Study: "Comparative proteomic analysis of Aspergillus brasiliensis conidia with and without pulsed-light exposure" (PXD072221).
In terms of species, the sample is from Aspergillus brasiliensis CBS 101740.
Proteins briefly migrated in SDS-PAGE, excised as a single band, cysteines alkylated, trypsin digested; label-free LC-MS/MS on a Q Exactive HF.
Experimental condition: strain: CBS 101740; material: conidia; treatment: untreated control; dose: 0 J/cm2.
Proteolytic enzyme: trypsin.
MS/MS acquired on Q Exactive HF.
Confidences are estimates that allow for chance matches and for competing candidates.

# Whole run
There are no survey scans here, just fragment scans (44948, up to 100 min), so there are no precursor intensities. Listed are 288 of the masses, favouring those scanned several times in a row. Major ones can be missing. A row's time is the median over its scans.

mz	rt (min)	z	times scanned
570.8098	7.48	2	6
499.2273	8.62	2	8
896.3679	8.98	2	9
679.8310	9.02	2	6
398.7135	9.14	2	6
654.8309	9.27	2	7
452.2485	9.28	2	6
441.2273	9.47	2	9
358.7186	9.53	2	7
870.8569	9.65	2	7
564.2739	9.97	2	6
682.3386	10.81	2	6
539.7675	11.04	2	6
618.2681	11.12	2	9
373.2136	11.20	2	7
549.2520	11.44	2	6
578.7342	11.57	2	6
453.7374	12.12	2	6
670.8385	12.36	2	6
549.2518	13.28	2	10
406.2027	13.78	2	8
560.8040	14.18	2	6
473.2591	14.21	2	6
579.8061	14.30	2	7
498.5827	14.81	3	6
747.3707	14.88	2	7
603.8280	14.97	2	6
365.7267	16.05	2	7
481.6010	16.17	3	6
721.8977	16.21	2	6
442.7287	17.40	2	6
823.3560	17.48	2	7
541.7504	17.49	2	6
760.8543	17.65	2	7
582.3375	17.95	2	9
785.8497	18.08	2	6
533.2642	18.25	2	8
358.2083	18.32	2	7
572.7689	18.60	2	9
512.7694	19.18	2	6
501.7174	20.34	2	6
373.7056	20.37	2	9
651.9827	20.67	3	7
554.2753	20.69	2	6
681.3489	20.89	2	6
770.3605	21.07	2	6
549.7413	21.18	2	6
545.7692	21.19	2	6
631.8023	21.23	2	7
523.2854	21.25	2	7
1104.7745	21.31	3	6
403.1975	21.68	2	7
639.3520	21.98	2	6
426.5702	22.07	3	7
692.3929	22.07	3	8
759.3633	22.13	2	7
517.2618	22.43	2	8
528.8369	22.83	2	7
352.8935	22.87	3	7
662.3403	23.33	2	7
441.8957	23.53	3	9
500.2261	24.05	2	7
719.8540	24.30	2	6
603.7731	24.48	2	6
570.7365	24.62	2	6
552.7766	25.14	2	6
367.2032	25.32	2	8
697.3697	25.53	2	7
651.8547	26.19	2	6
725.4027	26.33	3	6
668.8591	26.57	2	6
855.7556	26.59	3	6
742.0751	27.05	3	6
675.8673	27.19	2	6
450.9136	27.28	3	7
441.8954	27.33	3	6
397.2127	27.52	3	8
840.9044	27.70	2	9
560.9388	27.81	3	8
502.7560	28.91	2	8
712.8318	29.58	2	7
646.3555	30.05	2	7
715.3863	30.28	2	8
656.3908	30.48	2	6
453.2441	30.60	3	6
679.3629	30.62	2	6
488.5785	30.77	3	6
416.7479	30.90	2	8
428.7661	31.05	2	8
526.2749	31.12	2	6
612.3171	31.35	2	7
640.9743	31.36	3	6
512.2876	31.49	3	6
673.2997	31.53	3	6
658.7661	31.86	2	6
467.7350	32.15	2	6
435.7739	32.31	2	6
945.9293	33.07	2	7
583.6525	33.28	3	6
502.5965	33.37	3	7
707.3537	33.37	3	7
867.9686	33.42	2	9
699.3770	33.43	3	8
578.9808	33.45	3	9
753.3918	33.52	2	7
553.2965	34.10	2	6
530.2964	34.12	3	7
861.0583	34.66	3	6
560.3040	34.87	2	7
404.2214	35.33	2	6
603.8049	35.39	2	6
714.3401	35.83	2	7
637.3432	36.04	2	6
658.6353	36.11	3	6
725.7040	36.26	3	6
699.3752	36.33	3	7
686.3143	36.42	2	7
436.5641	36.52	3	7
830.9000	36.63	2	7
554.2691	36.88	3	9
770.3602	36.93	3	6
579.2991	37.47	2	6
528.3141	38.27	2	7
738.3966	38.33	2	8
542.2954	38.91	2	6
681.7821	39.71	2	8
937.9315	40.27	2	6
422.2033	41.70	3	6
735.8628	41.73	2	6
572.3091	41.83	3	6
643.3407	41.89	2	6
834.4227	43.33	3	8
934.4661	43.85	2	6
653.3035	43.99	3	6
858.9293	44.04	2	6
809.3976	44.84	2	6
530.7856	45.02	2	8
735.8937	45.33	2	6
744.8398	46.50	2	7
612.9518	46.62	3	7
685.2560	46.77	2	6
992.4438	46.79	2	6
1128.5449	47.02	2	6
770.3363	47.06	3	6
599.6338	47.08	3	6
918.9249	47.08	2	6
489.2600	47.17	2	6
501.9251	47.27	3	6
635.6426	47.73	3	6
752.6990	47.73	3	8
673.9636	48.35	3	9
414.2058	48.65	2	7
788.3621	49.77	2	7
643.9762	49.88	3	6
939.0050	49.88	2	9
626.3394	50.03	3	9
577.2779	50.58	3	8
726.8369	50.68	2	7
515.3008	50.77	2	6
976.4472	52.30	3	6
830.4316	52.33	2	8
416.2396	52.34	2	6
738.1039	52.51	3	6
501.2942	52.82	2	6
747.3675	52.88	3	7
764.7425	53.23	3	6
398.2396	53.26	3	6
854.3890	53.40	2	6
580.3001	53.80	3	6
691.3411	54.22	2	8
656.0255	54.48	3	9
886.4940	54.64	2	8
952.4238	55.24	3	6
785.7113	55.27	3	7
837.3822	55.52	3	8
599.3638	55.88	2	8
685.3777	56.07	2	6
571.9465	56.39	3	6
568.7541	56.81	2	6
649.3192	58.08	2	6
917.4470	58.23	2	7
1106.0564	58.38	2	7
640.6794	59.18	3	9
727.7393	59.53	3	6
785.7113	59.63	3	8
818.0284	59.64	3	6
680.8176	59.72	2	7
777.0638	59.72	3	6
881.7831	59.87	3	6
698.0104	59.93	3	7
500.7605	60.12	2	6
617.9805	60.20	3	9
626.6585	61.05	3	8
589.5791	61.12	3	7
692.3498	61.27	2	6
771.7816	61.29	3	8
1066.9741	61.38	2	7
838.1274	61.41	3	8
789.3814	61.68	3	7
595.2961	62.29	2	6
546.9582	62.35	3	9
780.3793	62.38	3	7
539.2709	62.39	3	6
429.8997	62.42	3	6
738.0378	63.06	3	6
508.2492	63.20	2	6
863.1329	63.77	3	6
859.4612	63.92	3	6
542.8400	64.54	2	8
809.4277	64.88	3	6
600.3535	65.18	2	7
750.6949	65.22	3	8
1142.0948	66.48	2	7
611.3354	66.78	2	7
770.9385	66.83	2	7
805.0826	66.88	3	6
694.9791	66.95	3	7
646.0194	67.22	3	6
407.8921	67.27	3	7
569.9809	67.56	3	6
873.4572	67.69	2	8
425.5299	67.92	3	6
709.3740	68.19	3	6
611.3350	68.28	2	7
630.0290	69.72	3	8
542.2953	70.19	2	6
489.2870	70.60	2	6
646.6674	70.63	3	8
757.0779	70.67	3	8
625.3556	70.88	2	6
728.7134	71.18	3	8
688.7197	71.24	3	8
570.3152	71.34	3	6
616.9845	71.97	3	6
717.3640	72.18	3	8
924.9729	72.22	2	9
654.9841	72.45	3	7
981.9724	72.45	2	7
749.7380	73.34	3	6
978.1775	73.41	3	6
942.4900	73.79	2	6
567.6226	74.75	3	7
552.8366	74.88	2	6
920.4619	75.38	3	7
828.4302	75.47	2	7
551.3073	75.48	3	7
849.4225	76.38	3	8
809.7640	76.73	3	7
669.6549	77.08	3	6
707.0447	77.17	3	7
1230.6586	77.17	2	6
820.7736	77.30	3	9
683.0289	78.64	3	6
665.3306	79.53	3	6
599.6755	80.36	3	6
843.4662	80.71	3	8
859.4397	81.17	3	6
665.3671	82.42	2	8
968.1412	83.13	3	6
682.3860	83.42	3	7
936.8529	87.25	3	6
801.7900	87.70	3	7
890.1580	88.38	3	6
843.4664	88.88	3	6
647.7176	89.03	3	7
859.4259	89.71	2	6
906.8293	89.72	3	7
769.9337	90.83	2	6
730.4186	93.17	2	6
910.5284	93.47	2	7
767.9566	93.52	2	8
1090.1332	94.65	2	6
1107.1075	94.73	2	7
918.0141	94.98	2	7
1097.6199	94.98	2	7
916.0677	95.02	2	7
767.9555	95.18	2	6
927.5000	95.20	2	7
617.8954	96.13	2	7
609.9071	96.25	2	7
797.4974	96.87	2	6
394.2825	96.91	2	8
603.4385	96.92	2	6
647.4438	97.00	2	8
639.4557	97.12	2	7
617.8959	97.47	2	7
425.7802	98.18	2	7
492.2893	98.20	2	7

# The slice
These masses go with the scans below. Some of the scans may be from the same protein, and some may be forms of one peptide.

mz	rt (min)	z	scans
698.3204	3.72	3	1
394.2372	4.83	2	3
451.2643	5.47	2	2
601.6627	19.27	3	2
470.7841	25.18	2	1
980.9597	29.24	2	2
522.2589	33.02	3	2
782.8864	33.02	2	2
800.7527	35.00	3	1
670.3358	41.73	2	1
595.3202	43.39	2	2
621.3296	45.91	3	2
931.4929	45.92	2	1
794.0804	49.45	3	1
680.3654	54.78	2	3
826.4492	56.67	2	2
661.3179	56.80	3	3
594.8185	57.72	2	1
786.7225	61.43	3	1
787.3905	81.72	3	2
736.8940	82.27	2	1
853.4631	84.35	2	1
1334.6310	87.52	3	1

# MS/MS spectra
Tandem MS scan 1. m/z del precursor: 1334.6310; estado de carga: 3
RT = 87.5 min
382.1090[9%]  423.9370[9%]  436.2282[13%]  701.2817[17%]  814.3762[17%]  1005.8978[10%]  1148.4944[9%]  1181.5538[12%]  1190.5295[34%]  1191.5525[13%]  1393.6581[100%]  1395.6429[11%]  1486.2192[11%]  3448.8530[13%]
Annotated peaks: 436.2282 y3+ | 1393.6581 y12+ | 701.2817 b6+ | 814.3762 b7+ | 1190.5295 b10+ | 1181.5538 b20-NH3++
What it could be:
* DFSVHDIVNYPIEFTWEQSADIPDEDTSLTVFNR with an M+2 precursor (confidence 0.60)
From: Uncharacterized protein (ASPBRDRAFT_671211, A0A1L9UPN0), if the peptide is right

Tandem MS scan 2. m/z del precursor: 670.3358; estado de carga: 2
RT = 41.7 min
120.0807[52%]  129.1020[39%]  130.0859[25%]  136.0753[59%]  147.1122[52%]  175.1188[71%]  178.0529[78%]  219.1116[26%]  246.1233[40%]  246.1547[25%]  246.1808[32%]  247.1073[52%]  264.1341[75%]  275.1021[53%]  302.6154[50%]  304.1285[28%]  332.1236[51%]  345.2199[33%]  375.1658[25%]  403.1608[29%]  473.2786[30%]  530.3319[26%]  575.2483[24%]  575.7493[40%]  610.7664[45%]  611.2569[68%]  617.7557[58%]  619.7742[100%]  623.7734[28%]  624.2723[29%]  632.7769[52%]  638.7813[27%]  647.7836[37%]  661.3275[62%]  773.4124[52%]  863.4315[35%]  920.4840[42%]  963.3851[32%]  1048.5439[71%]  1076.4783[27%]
Annotated peaks: 147.1122 y1+ | 246.1808 y2+ | 530.3319 y5+ | 773.4124 y7+ | 920.4840 y8+ | 1048.5439 y10+ | 129.1020 y1-H2O+ | 130.0859 y1-NH3+ | 275.1021 b2-NH3+ | 332.1236 b3-NH3+ | 403.1608 b4-NH3+ | 963.3851 b9-H2O+ | 1076.4783 b10-H2O+ | 264.1341 a2+ | 661.3275 prec-H2O++ | 219.1116 internal AF | 120.0807 imm. F | 136.0753 imm. Y
What it could be:
* QYGAFNENGLVK (confidence 0.99)
From: Enoyl reductase (ER) domain-containing protein (ASPBRDRAFT_126966, A0A1L9UHT2)

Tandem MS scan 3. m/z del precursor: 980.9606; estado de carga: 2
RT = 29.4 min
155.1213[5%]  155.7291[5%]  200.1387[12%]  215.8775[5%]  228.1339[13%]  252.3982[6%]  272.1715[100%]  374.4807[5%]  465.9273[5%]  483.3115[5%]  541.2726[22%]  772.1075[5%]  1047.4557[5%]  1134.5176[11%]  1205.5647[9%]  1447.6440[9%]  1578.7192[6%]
Annotated peaks: 272.1715 y2+ | 541.2726 y5+ | 1134.5176 y11+ | 1205.5647 y12+ | 1447.6440 y15+ | 228.1339 b2+ | 200.1387 a2+
What it could be:
* NIASQGGQASSGSFQPGDPR (confidence 0.90)
From: Conidiation-specific protein 10 (ASPBRDRAFT_39626, A0A1L9USE4)

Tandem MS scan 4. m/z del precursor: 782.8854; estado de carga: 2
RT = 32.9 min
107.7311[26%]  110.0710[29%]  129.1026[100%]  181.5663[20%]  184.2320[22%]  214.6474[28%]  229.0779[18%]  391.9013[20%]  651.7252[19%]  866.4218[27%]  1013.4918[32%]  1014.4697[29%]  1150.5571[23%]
Annotated peaks: 866.4218 y7+ | 1013.4918 y8+ | 1150.5571 y9+ | 1014.4697 b9+ | 129.1026 y1-H2O+ | 110.0710 imm. H
What it could be:
* ALTEHFADEFKEK (confidence 0.90)
From: Uncharacterized protein (ASPBRDRAFT_671211, A0A1L9UPN0)

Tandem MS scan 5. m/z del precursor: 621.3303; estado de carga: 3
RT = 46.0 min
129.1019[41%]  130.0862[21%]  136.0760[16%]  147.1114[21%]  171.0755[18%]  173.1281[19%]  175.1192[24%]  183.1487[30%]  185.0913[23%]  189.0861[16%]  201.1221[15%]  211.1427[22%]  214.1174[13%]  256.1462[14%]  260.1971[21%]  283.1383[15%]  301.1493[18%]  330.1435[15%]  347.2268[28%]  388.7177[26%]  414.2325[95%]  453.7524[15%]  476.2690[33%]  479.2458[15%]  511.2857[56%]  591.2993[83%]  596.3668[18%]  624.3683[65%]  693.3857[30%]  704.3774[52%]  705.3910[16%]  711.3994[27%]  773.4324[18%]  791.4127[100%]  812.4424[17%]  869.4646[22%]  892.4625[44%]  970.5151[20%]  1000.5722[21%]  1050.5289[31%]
Annotated peaks: 147.1114 y1+ | 260.1971 y2+ | 347.2268 y3+ | 476.2690 y4+ | 591.2993 y5+ | 704.3774 y6+ | 791.4127 y7+ | 892.4625 y8+ | 1050.5289 y10+ | 301.1493 b3+ | 414.2325 b4+ | 511.2857 b5+ | 256.1462 b5++ | 624.3683 b6+ | 711.3994 b7+ | 812.4424 b8+ | 869.4646 b9+ | 970.5151 b10+ | 129.1019 y1-H2O+ | 130.0862 y1-NH3+ | 283.1383 b3-H2O+ | 693.3857 b7-H2O+ | 171.0755 internal ST-H2O | 173.1281 internal IS-CO | 183.1487 internal LP-CO | 189.0861 internal ST | 201.1221 internal IS | 211.1427 internal LP
What it could be:
* KGDLPISTGTTSIDESLK (confidence 0.99)
From: Uncharacterized protein (ASPBRDRAFT_671211, A0A1L9UPN0)

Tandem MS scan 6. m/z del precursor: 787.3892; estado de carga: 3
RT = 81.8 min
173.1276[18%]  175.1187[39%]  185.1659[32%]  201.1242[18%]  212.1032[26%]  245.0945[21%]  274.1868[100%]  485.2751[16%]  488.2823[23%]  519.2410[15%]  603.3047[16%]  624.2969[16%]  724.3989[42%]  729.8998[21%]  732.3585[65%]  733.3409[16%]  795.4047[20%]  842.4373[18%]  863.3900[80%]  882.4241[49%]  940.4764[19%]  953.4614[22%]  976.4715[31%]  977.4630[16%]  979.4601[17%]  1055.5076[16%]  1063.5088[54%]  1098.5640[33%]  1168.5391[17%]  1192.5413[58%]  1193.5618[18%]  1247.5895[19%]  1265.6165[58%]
Annotated peaks: 175.1187 y1+ | 274.1868 y2+ | 488.2823 y4+ | 603.3047 y5+ | 732.3585 y6+ | 863.3900 y7+ | 976.4715 y8+ | 1063.5088 y9+ | 1192.5413 y10+ | 485.2751 b5+ | 724.3989 b8+ | 1055.5076 b11+ | 185.1659 a2+ | 173.1276 internal LS-CO | 201.1242 internal LS | 212.1032 internal NP | 245.0945 internal PM[+15.9949]
What it could be:
* VLSANPAAPM[+15.9949]SIESLMEDVDVR (confidence 0.99)
From: Uncharacterized protein (ASPBRDRAFT_671211, A0A1L9UPN0)

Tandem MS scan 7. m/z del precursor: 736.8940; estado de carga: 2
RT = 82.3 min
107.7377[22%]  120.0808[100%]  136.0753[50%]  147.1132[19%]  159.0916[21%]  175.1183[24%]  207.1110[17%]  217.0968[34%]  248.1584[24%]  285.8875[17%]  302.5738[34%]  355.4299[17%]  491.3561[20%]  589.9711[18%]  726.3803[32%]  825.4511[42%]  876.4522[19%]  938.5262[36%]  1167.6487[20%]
Annotated peaks: 147.1132 y1+ | 248.1584 y2+ | 726.3803 y6+ | 825.4511 y7+ | 938.5262 y8+ | 1167.6487 y10+ | 217.0968 b2-H2O+ | 207.1110 a2+ | 120.0808 imm. F | 136.0753 imm. Y
What it could be:
* FSATQLVAMYLTK (confidence 0.99)
From: Uncharacterized protein (ASPBRDRAFT_671211, A0A1L9UPN0)

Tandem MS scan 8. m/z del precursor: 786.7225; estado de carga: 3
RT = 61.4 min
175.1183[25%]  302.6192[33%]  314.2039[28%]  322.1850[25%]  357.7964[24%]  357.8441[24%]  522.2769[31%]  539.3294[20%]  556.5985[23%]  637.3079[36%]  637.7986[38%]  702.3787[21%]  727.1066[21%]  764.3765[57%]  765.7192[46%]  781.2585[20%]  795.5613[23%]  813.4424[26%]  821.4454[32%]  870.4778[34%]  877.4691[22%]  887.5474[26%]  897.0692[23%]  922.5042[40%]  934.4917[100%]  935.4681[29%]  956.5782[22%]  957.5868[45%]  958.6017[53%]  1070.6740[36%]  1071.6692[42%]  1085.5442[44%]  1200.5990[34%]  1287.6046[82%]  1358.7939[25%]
Annotated peaks: 175.1183 y1+ | 322.1850 y2+ | 821.4454 y7+ | 922.5042 y8+ | 1085.5442 y9+ | 1200.5990 y10+ | 1287.6046 y11+ | 764.3765 b6+ | 877.4691 b7+ | 934.4917 b8+ | 637.3079 b11++ | 870.4778 b8-CH4SO+
What it could be:
* RVM[+15.9949]FVDIGHSDYTASIVEFR (confidence 0.99)
From: Uncharacterized protein (ASPBRDRAFT_671211, A0A1L9UPN0)

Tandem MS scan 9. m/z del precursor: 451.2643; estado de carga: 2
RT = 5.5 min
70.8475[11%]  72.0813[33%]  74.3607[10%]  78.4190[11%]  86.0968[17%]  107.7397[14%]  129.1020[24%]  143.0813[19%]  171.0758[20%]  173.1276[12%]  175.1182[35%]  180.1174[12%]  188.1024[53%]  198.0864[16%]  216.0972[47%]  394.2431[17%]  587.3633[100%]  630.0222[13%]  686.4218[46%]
Annotated peaks: 175.1182 y1+ | 587.3633 y5+ | 686.4218 y6+ | 394.2431 y7++ | 216.0972 b2+ | 198.0864 b2-H2O+ | 188.1024 a2+ | 72.0813 imm. V | 86.0968 imm. L/I
What it could be:
* NTVGNLKR (confidence 0.98)
From: Uncharacterized protein (ASPBRDRAFT_671211, A0A1L9UPN0)

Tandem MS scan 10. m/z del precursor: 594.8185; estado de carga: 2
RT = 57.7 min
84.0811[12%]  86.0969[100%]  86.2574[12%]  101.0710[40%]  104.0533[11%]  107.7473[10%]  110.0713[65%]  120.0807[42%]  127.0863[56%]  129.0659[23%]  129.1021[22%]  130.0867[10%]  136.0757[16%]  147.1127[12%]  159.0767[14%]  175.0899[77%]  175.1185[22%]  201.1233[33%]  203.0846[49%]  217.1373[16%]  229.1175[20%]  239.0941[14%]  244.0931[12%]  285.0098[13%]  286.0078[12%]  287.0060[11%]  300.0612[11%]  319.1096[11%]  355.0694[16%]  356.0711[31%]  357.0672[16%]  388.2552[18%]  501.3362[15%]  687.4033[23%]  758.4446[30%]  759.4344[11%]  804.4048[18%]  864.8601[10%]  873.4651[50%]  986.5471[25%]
Annotated peaks: 147.1127 y1+ | 388.2552 y4+ | 501.3362 y5+ | 687.4033 y7+ | 758.4446 y8+ | 873.4651 y9+ | 986.5471 y10+ | 203.0846 b2+ | 129.1021 y1-H2O+ | 130.0867 y1-NH3+ | 175.0899 a2+ | 101.0710 internal AG-CO | 129.0659 internal AG | 201.1233 internal LD-CO | 229.1175 internal LD | 244.0931 internal DAG | 84.0811 imm. K-NH3 | 86.0969 imm. L/I | 104.0533 imm. M
What it could be:
* AMLDAGEIAGLK (confidence 0.99)
From: Uncharacterized protein (ASPBRDRAFT_671211, A0A1L9UPN0)

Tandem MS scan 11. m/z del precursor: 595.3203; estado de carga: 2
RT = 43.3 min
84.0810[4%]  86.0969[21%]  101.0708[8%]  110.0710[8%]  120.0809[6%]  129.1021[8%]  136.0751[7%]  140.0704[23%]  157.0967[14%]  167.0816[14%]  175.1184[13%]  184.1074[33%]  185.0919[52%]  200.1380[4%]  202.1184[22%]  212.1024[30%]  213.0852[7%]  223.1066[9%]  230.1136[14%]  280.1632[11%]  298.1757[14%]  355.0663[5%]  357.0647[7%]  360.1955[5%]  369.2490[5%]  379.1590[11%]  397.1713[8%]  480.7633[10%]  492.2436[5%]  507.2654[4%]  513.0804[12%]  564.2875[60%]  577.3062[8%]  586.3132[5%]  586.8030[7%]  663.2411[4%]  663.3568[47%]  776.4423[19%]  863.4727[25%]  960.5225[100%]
Annotated peaks: 175.1184 y1+ | 360.1955 y3+ | 507.2654 y4+ | 564.2875 y5+ | 663.3568 y6+ | 776.4423 y7+ | 863.4727 y8+ | 960.5225 y9+ | 480.7633 y9++ | 230.1136 b2+ | 212.1024 b2-H2O+ | 213.0852 b2-NH3+ | 397.1713 b4-NH3+ | 101.0708 a1+ | 202.1184 a2+ | 586.3132 prec-H2O++ | 586.8030 prec-NH3++ | 129.1021 internal VG-CO | 157.0967 internal VG | 167.0816 internal PS-H2O | 185.0919 internal PS | 280.1632 internal PSL-H2O | 298.1757 internal PSL | 86.0969 imm. L/I | 120.0809 imm. F
What it could be:
* QTPSLVGFNAR (confidence 0.99)
From: Uncharacterized protein (ASPBRDRAFT_671211, A0A1L9UPN0)

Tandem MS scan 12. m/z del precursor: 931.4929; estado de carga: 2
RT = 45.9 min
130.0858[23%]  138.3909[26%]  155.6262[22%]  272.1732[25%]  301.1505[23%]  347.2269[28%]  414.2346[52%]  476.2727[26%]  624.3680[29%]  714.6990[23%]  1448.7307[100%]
The same neutral mass as scan 5, in a different charge state and at about the same time. Recurring here: scan 5's b3+, b4+, b6+, y3+ and y4+.
Annotated peaks: 347.2269 y3+ | 476.2727 y4+ | 1448.7307 y14+ | 301.1505 b3+ | 414.2346 b4+ | 624.3680 b6+ | 130.0858 y1-NH3+
What it could be:
* KGDLPISTGTTSIDESLK (confidence 0.90)
From: Uncharacterized protein (ASPBRDRAFT_671211, A0A1L9UPN0)

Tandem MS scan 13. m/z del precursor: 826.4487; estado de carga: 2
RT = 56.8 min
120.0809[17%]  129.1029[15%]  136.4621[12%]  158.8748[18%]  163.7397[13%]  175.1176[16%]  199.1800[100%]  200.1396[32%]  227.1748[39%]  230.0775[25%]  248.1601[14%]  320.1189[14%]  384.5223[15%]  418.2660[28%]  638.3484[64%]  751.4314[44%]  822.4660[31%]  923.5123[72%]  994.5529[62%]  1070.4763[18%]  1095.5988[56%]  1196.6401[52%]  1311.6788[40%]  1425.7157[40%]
Annotated peaks: 248.1601 y2+ | 418.2660 y4+ | 638.3484 y6+ | 751.4314 y7+ | 822.4660 y8+ | 923.5123 y9+ | 994.5529 y10+ | 1095.5988 y11+ | 1196.6401 y12+ | 1311.6788 y13+ | 1425.7157 y14+ | 227.1748 b2+ | 129.1029 y1-H2O+ | 199.1800 a2+ | 230.0775 internal ND
What it could be:
* LINDTTATALGYGITK (confidence 0.99)
From: Uncharacterized protein (ASPBRDRAFT_671211, A0A1L9UPN0)

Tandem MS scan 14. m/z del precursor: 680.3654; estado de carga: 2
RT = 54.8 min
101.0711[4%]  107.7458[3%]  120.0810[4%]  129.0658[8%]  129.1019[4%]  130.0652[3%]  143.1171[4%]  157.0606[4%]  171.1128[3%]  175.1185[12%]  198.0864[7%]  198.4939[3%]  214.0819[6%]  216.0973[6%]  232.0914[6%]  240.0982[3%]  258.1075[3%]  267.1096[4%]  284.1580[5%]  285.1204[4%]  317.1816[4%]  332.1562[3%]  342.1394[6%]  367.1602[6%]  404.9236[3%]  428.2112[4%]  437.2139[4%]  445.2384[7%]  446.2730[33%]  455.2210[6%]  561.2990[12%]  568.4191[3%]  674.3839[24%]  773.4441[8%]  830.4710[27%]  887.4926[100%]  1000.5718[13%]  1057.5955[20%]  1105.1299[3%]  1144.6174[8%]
Annotated peaks: 175.1185 y1+ | 446.2730 y4+ | 561.2990 y5+ | 674.3839 y6+ | 773.4441 y7+ | 830.4710 y8+ | 887.4926 y9+ | 1000.5718 y10+ | 1057.5955 y11+ | 1144.6174 y12+ | 129.0658 b2+ | 216.0973 b3+ | 198.0864 b3-H2O+ | 285.1204 b4-H2O+ | 342.1394 b5-H2O+ | 455.2210 b6-H2O+ | 101.0711 a2+ | 143.1171 internal GL-CO | 171.1128 internal GL | 214.0819 internal SSG-H2O | 232.0914 internal SSG
What it could be:
* GASSGLGGVIDGTLR (confidence 0.99)
From: Enoyl reductase (ER) domain-containing protein (ASPBRDRAFT_126966, A0A1L9UHT2)

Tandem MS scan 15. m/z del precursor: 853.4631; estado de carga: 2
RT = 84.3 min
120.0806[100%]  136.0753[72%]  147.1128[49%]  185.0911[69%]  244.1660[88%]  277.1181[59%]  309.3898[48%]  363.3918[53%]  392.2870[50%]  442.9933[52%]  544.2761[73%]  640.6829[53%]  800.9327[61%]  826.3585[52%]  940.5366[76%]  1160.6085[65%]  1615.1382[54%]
Annotated peaks: 147.1128 y1+ | 244.1660 y2+ | 544.2761 y6+ | 277.1181 b2+ | 120.0806 imm. F
What it could be:
* FEGVISIIGFVGGADPK (confidence 0.90)
From: Enoyl reductase (ER) domain-containing protein (ASPBRDRAFT_126966, A0A1L9UHT2)

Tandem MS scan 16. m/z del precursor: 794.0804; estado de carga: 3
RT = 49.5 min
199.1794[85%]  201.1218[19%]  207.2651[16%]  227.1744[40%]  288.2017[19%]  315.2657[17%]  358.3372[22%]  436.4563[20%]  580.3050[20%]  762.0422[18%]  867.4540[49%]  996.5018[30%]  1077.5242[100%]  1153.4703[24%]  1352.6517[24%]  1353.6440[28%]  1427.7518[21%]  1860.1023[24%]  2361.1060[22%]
Annotated peaks: 288.2017 y2+ | 580.3050 y4+ | 867.4540 y7+ | 996.5018 y8+ | 1352.6517 y11+ | 1077.5242 y18++ | 227.1744 b2+ | 199.1794 a2+ | 201.1218 internal SI | 1353.6440 y11+ M+1
What it could be:
* LIAETDEKKNELESSIYELR (confidence 0.90)
From: Uncharacterized protein (ASPBRDRAFT_671211, A0A1L9UPN0)

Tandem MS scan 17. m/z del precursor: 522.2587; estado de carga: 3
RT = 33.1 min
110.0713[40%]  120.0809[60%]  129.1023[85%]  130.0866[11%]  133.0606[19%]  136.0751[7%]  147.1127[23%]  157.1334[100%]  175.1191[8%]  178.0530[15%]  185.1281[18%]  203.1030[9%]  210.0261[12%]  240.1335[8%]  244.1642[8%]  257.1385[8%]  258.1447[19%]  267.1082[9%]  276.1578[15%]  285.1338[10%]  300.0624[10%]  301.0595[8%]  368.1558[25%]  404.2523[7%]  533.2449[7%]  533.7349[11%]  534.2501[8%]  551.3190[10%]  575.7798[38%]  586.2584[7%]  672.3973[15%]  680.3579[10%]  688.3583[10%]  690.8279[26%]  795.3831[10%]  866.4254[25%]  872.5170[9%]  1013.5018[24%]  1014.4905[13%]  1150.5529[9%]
The same neutral mass as scan 4, in a different charge state and at about the same time. Recurring here: scan 4's y7+, y8+ and y9+.
Annotated peaks: 147.1127 y1+ | 276.1578 y2+ | 404.2523 y3+ | 551.3190 y4+ | 680.3579 y5+ | 795.3831 y6+ | 866.4254 y7+ | 1013.5018 y8+ | 1150.5529 y9+ | 575.7798 y9++ | 690.8279 y11++ | 185.1281 b2+ | 129.1023 y1-H2O+ | 130.0866 y1-NH3+ | 258.1447 y2-H2O+ | 157.1334 a2+ | 257.1385 internal HF-CO | 267.1082 internal EH | 285.1338 internal HF | 368.1558 internal TEH | 110.0713 imm. H | 120.0809 imm. F
What it could be:
* ALTEHFADEFKEK (confidence 0.99)
From: Uncharacterized protein (ASPBRDRAFT_671211, A0A1L9UPN0)

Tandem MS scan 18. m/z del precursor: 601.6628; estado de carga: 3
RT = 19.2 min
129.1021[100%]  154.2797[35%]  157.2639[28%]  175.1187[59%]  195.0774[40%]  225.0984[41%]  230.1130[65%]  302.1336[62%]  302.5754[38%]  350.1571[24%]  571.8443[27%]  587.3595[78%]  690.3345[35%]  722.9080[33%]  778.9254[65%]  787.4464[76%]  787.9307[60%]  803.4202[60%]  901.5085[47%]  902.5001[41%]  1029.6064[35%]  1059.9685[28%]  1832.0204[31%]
Annotated peaks: 175.1187 y1+ | 587.3595 y5+ | 901.5085 y8+ | 1029.6064 y9+ | 571.8443 y10++ | 722.9080 y13++ | 787.4464 y14++ | 230.1130 b2+ | 778.9254 y14-NH3++
What it could be:
* TQETSNLKNTVGNLKR (confidence 0.90)
From: Uncharacterized protein (ASPBRDRAFT_671211, A0A1L9UPN0)

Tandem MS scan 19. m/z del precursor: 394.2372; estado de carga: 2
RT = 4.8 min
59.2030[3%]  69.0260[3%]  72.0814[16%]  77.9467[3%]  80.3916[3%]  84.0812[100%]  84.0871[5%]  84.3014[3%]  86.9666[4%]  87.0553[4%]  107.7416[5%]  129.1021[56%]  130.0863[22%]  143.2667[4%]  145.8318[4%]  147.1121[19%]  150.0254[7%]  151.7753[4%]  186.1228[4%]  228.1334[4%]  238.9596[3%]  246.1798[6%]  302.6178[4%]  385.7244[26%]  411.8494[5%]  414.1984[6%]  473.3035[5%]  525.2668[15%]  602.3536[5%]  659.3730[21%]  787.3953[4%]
Annotated peaks: 147.1121 y1+ | 246.1798 y2+ | 473.3035 y4+ | 602.3536 y5+ | 659.3730 y6+ | 186.1228 b2+ | 129.1021 y1-H2O+ | 130.0863 y1-NH3+ | 525.2668 b5-NH3+ | 385.7244 prec-NH3++ | 414.1984 internal GELN | 72.0814 imm. V | 84.0812 imm. K-NH3 | 87.0553 imm. N
What it could be:
* KGELNVK (confidence 0.99)
From: Uncharacterized protein (ASPBRDRAFT_671211, A0A1L9UPN0)

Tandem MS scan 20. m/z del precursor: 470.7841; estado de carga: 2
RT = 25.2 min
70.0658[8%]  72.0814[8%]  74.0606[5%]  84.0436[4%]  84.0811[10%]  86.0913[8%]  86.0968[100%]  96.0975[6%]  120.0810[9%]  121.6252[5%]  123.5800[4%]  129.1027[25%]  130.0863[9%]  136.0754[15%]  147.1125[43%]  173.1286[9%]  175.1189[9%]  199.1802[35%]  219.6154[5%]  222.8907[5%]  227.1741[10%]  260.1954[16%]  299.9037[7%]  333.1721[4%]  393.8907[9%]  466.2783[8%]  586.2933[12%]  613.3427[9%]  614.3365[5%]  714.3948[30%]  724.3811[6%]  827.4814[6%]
Annotated peaks: 147.1125 y1+ | 466.2783 y3+ | 613.3427 y4+ | 714.3948 y5+ | 827.4814 y6+ | 227.1741 b2+ | 129.1027 y1-H2O+ | 130.0863 y1-NH3+ | 199.1802 a2+ | 74.0606 imm. T | 84.0811 imm. K-NH3 | 86.0968 imm. L/I | 120.0810 imm. F | 136.0754 imm. Y
What it could be:
* ILTFYRK (confidence 0.98)
From: Uncharacterized protein (ASPBRDRAFT_671211, A0A1L9UPN0)

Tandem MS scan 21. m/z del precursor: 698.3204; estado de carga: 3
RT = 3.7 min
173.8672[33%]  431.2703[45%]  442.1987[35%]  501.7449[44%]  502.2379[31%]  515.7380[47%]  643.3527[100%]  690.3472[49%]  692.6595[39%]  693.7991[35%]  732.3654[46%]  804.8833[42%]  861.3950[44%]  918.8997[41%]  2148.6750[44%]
Annotated peaks: 431.2703 y3+ | 643.3527 y5+ | 442.1987 b10++ | 515.7380 b11++
What it could be:
* KGGQSSHSGGFASM[+15.9949]DPDKQR (confidence 0.60)
From: Conidiation-specific protein 10 (ASPBRDRAFT_39626, A0A1L9USE4), if the peptide is right

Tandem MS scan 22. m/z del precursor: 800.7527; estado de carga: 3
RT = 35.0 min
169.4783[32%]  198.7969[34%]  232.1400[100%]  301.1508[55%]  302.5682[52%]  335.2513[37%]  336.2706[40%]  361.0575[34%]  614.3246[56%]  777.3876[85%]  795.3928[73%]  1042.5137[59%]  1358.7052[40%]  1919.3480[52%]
Annotated peaks: 232.1400 y2+ | 614.3246 y6+ | 777.3876 y7+ | 1042.5137 y9+ | 301.1508 b3+
What it could be:
* KGDKVVTLFNQQHQYGPIDGR (confidence 0.90)
From: Enoyl reductase (ER) domain-containing protein (ASPBRDRAFT_126966, A0A1L9UHT2)

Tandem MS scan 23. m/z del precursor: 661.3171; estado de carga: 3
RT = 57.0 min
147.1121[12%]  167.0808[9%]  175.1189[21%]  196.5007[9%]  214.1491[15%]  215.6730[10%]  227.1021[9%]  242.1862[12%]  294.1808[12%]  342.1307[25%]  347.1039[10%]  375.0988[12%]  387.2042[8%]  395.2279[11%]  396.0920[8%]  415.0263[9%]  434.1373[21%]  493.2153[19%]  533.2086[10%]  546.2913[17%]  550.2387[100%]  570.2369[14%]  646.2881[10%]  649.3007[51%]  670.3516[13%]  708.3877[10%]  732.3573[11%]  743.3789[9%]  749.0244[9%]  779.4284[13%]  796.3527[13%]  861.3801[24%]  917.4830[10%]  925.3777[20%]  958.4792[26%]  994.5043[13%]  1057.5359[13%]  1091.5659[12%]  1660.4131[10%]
Annotated peaks: 175.1189 y1+ | 493.2153 y4+ | 550.2387 y5+ | 649.3007 y6+ | 796.3527 y7+ | 925.3777 y8+ | 242.1862 b2+ | 958.4792 b8+ | 1057.5359 b9+ | 533.2086 y5-NH3+ | 861.3801 y8-CH4SO+ | 227.1021 internal PE | 570.2369 internal PEDID
What it could be:
* LKPEDIDFVEM[+15.9949]VGGC[+57.0215]TR (confidence 0.99)
From: Uncharacterized protein (ASPBRDRAFT_671211, A0A1L9UPN0)

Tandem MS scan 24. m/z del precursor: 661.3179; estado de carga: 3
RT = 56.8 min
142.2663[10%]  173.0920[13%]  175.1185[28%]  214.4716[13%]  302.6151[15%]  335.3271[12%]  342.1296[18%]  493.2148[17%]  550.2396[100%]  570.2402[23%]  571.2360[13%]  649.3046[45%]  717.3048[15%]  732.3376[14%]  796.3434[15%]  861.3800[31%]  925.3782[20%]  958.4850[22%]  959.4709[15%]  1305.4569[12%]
The same precursor as scan 23 and at about the same time. The peaks in common include scan 23's b8+, y1+, y4+, y5+, y6+, y7+ and y8+.
Annotated peaks: 175.1185 y1+ | 493.2148 y4+ | 550.2396 y5+ | 649.3046 y6+ | 796.3434 y7+ | 925.3782 y8+ | 958.4850 b8+ | 861.3800 y8-CH4SO+ | 342.1296 internal PED | 570.2402 internal PEDID | 717.3048 internal PEDIDF
What it could be:
* LKPEDIDFVEM[+15.9949]VGGC[+57.0215]TR (confidence 0.90)
From: Uncharacterized protein (ASPBRDRAFT_671211, A0A1L9UPN0)

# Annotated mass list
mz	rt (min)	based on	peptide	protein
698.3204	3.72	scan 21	KGGQSSHSGGFASM[+15.9949]DPDKQR (uncertain)	Conidiation-specific protein 10 (A0A1L9USE4), if the peptide is right
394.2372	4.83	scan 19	KGELNVK	Uncharacterized protein (A0A1L9UPN0)
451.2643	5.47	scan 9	NTVGNLKR	Uncharacterized protein (A0A1L9UPN0)
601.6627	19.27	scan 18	TQETSNLKNTVGNLKR	Uncharacterized protein (A0A1L9UPN0)
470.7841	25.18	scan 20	ILTFYRK	Uncharacterized protein (A0A1L9UPN0)
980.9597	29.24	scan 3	NIASQGGQASSGSFQPGDPR	Conidiation-specific protein 10 (A0A1L9USE4)
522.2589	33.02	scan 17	ALTEHFADEFKEK	Uncharacterized protein (A0A1L9UPN0)
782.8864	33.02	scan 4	ALTEHFADEFKEK	Uncharacterized protein (A0A1L9UPN0)
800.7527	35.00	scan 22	KGDKVVTLFNQQHQYGPIDGR	Enoyl reductase (ER) domain-containing protein (A0A1L9UHT2)
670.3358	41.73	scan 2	QYGAFNENGLVK	Enoyl reductase (ER) domain-containing protein (A0A1L9UHT2)
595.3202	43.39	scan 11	QTPSLVGFNAR	Uncharacterized protein (A0A1L9UPN0)
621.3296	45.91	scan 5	KGDLPISTGTTSIDESLK	Uncharacterized protein (A0A1L9UPN0)
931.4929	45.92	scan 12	KGDLPISTGTTSIDESLK	Uncharacterized protein (A0A1L9UPN0)
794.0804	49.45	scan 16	LIAETDEKKNELESSIYELR	Uncharacterized protein (A0A1L9UPN0)
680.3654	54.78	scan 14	GASSGLGGVIDGTLR	Enoyl reductase (ER) domain-containing protein (A0A1L9UHT2)
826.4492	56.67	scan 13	LINDTTATALGYGITK	Uncharacterized protein (A0A1L9UPN0)
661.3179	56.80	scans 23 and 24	LKPEDIDFVEM[+15.9949]VGGC[+57.0215]TR	Uncharacterized protein (A0A1L9UPN0)
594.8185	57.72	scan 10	AMLDAGEIAGLK	Uncharacterized protein (A0A1L9UPN0)
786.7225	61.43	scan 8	RVM[+15.9949]FVDIGHSDYTASIVEFR	Uncharacterized protein (A0A1L9UPN0)
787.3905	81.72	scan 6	VLSANPAAPM[+15.9949]SIESLMEDVDVR	Uncharacterized protein (A0A1L9UPN0)
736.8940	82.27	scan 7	FSATQLVAMYLTK	Uncharacterized protein (A0A1L9UPN0)
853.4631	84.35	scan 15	FEGVISIIGFVGGADPK	Enoyl reductase (ER) domain-containing protein (A0A1L9UHT2)
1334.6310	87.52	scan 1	DFSVHDIVNYPIEFTWEQSADIPDEDTSLTVFNR with an M+2 precursor (uncertain)	Uncharacterized protein (A0A1L9UPN0), if the peptide is right

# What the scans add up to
- Scans 2, 14, 15 and 22: 4 peptides of Enoyl reductase (ER) domain-containing protein (ASPBRDRAFT_126966, A0A1L9UHT2). These scans cover residues 87-134 and 258-274 of its 347 residues.
- Scans 4, 5, 6, 7, 8, 9, 10, 11, 12, 13, 16, 17, 18, 19, 20, 23 and 24: 14 peptides of Uncharacterized protein (ASPBRDRAFT_671211, A0A1L9UPN0). These scans cover residues 34-44, 54-69, 111-123, 154-165, 169-184, 196-222, 238-250, 275-296, 328-344, 431-437, 537-554 and 570-589 of its 712 residues. Scan 1 may belong here too.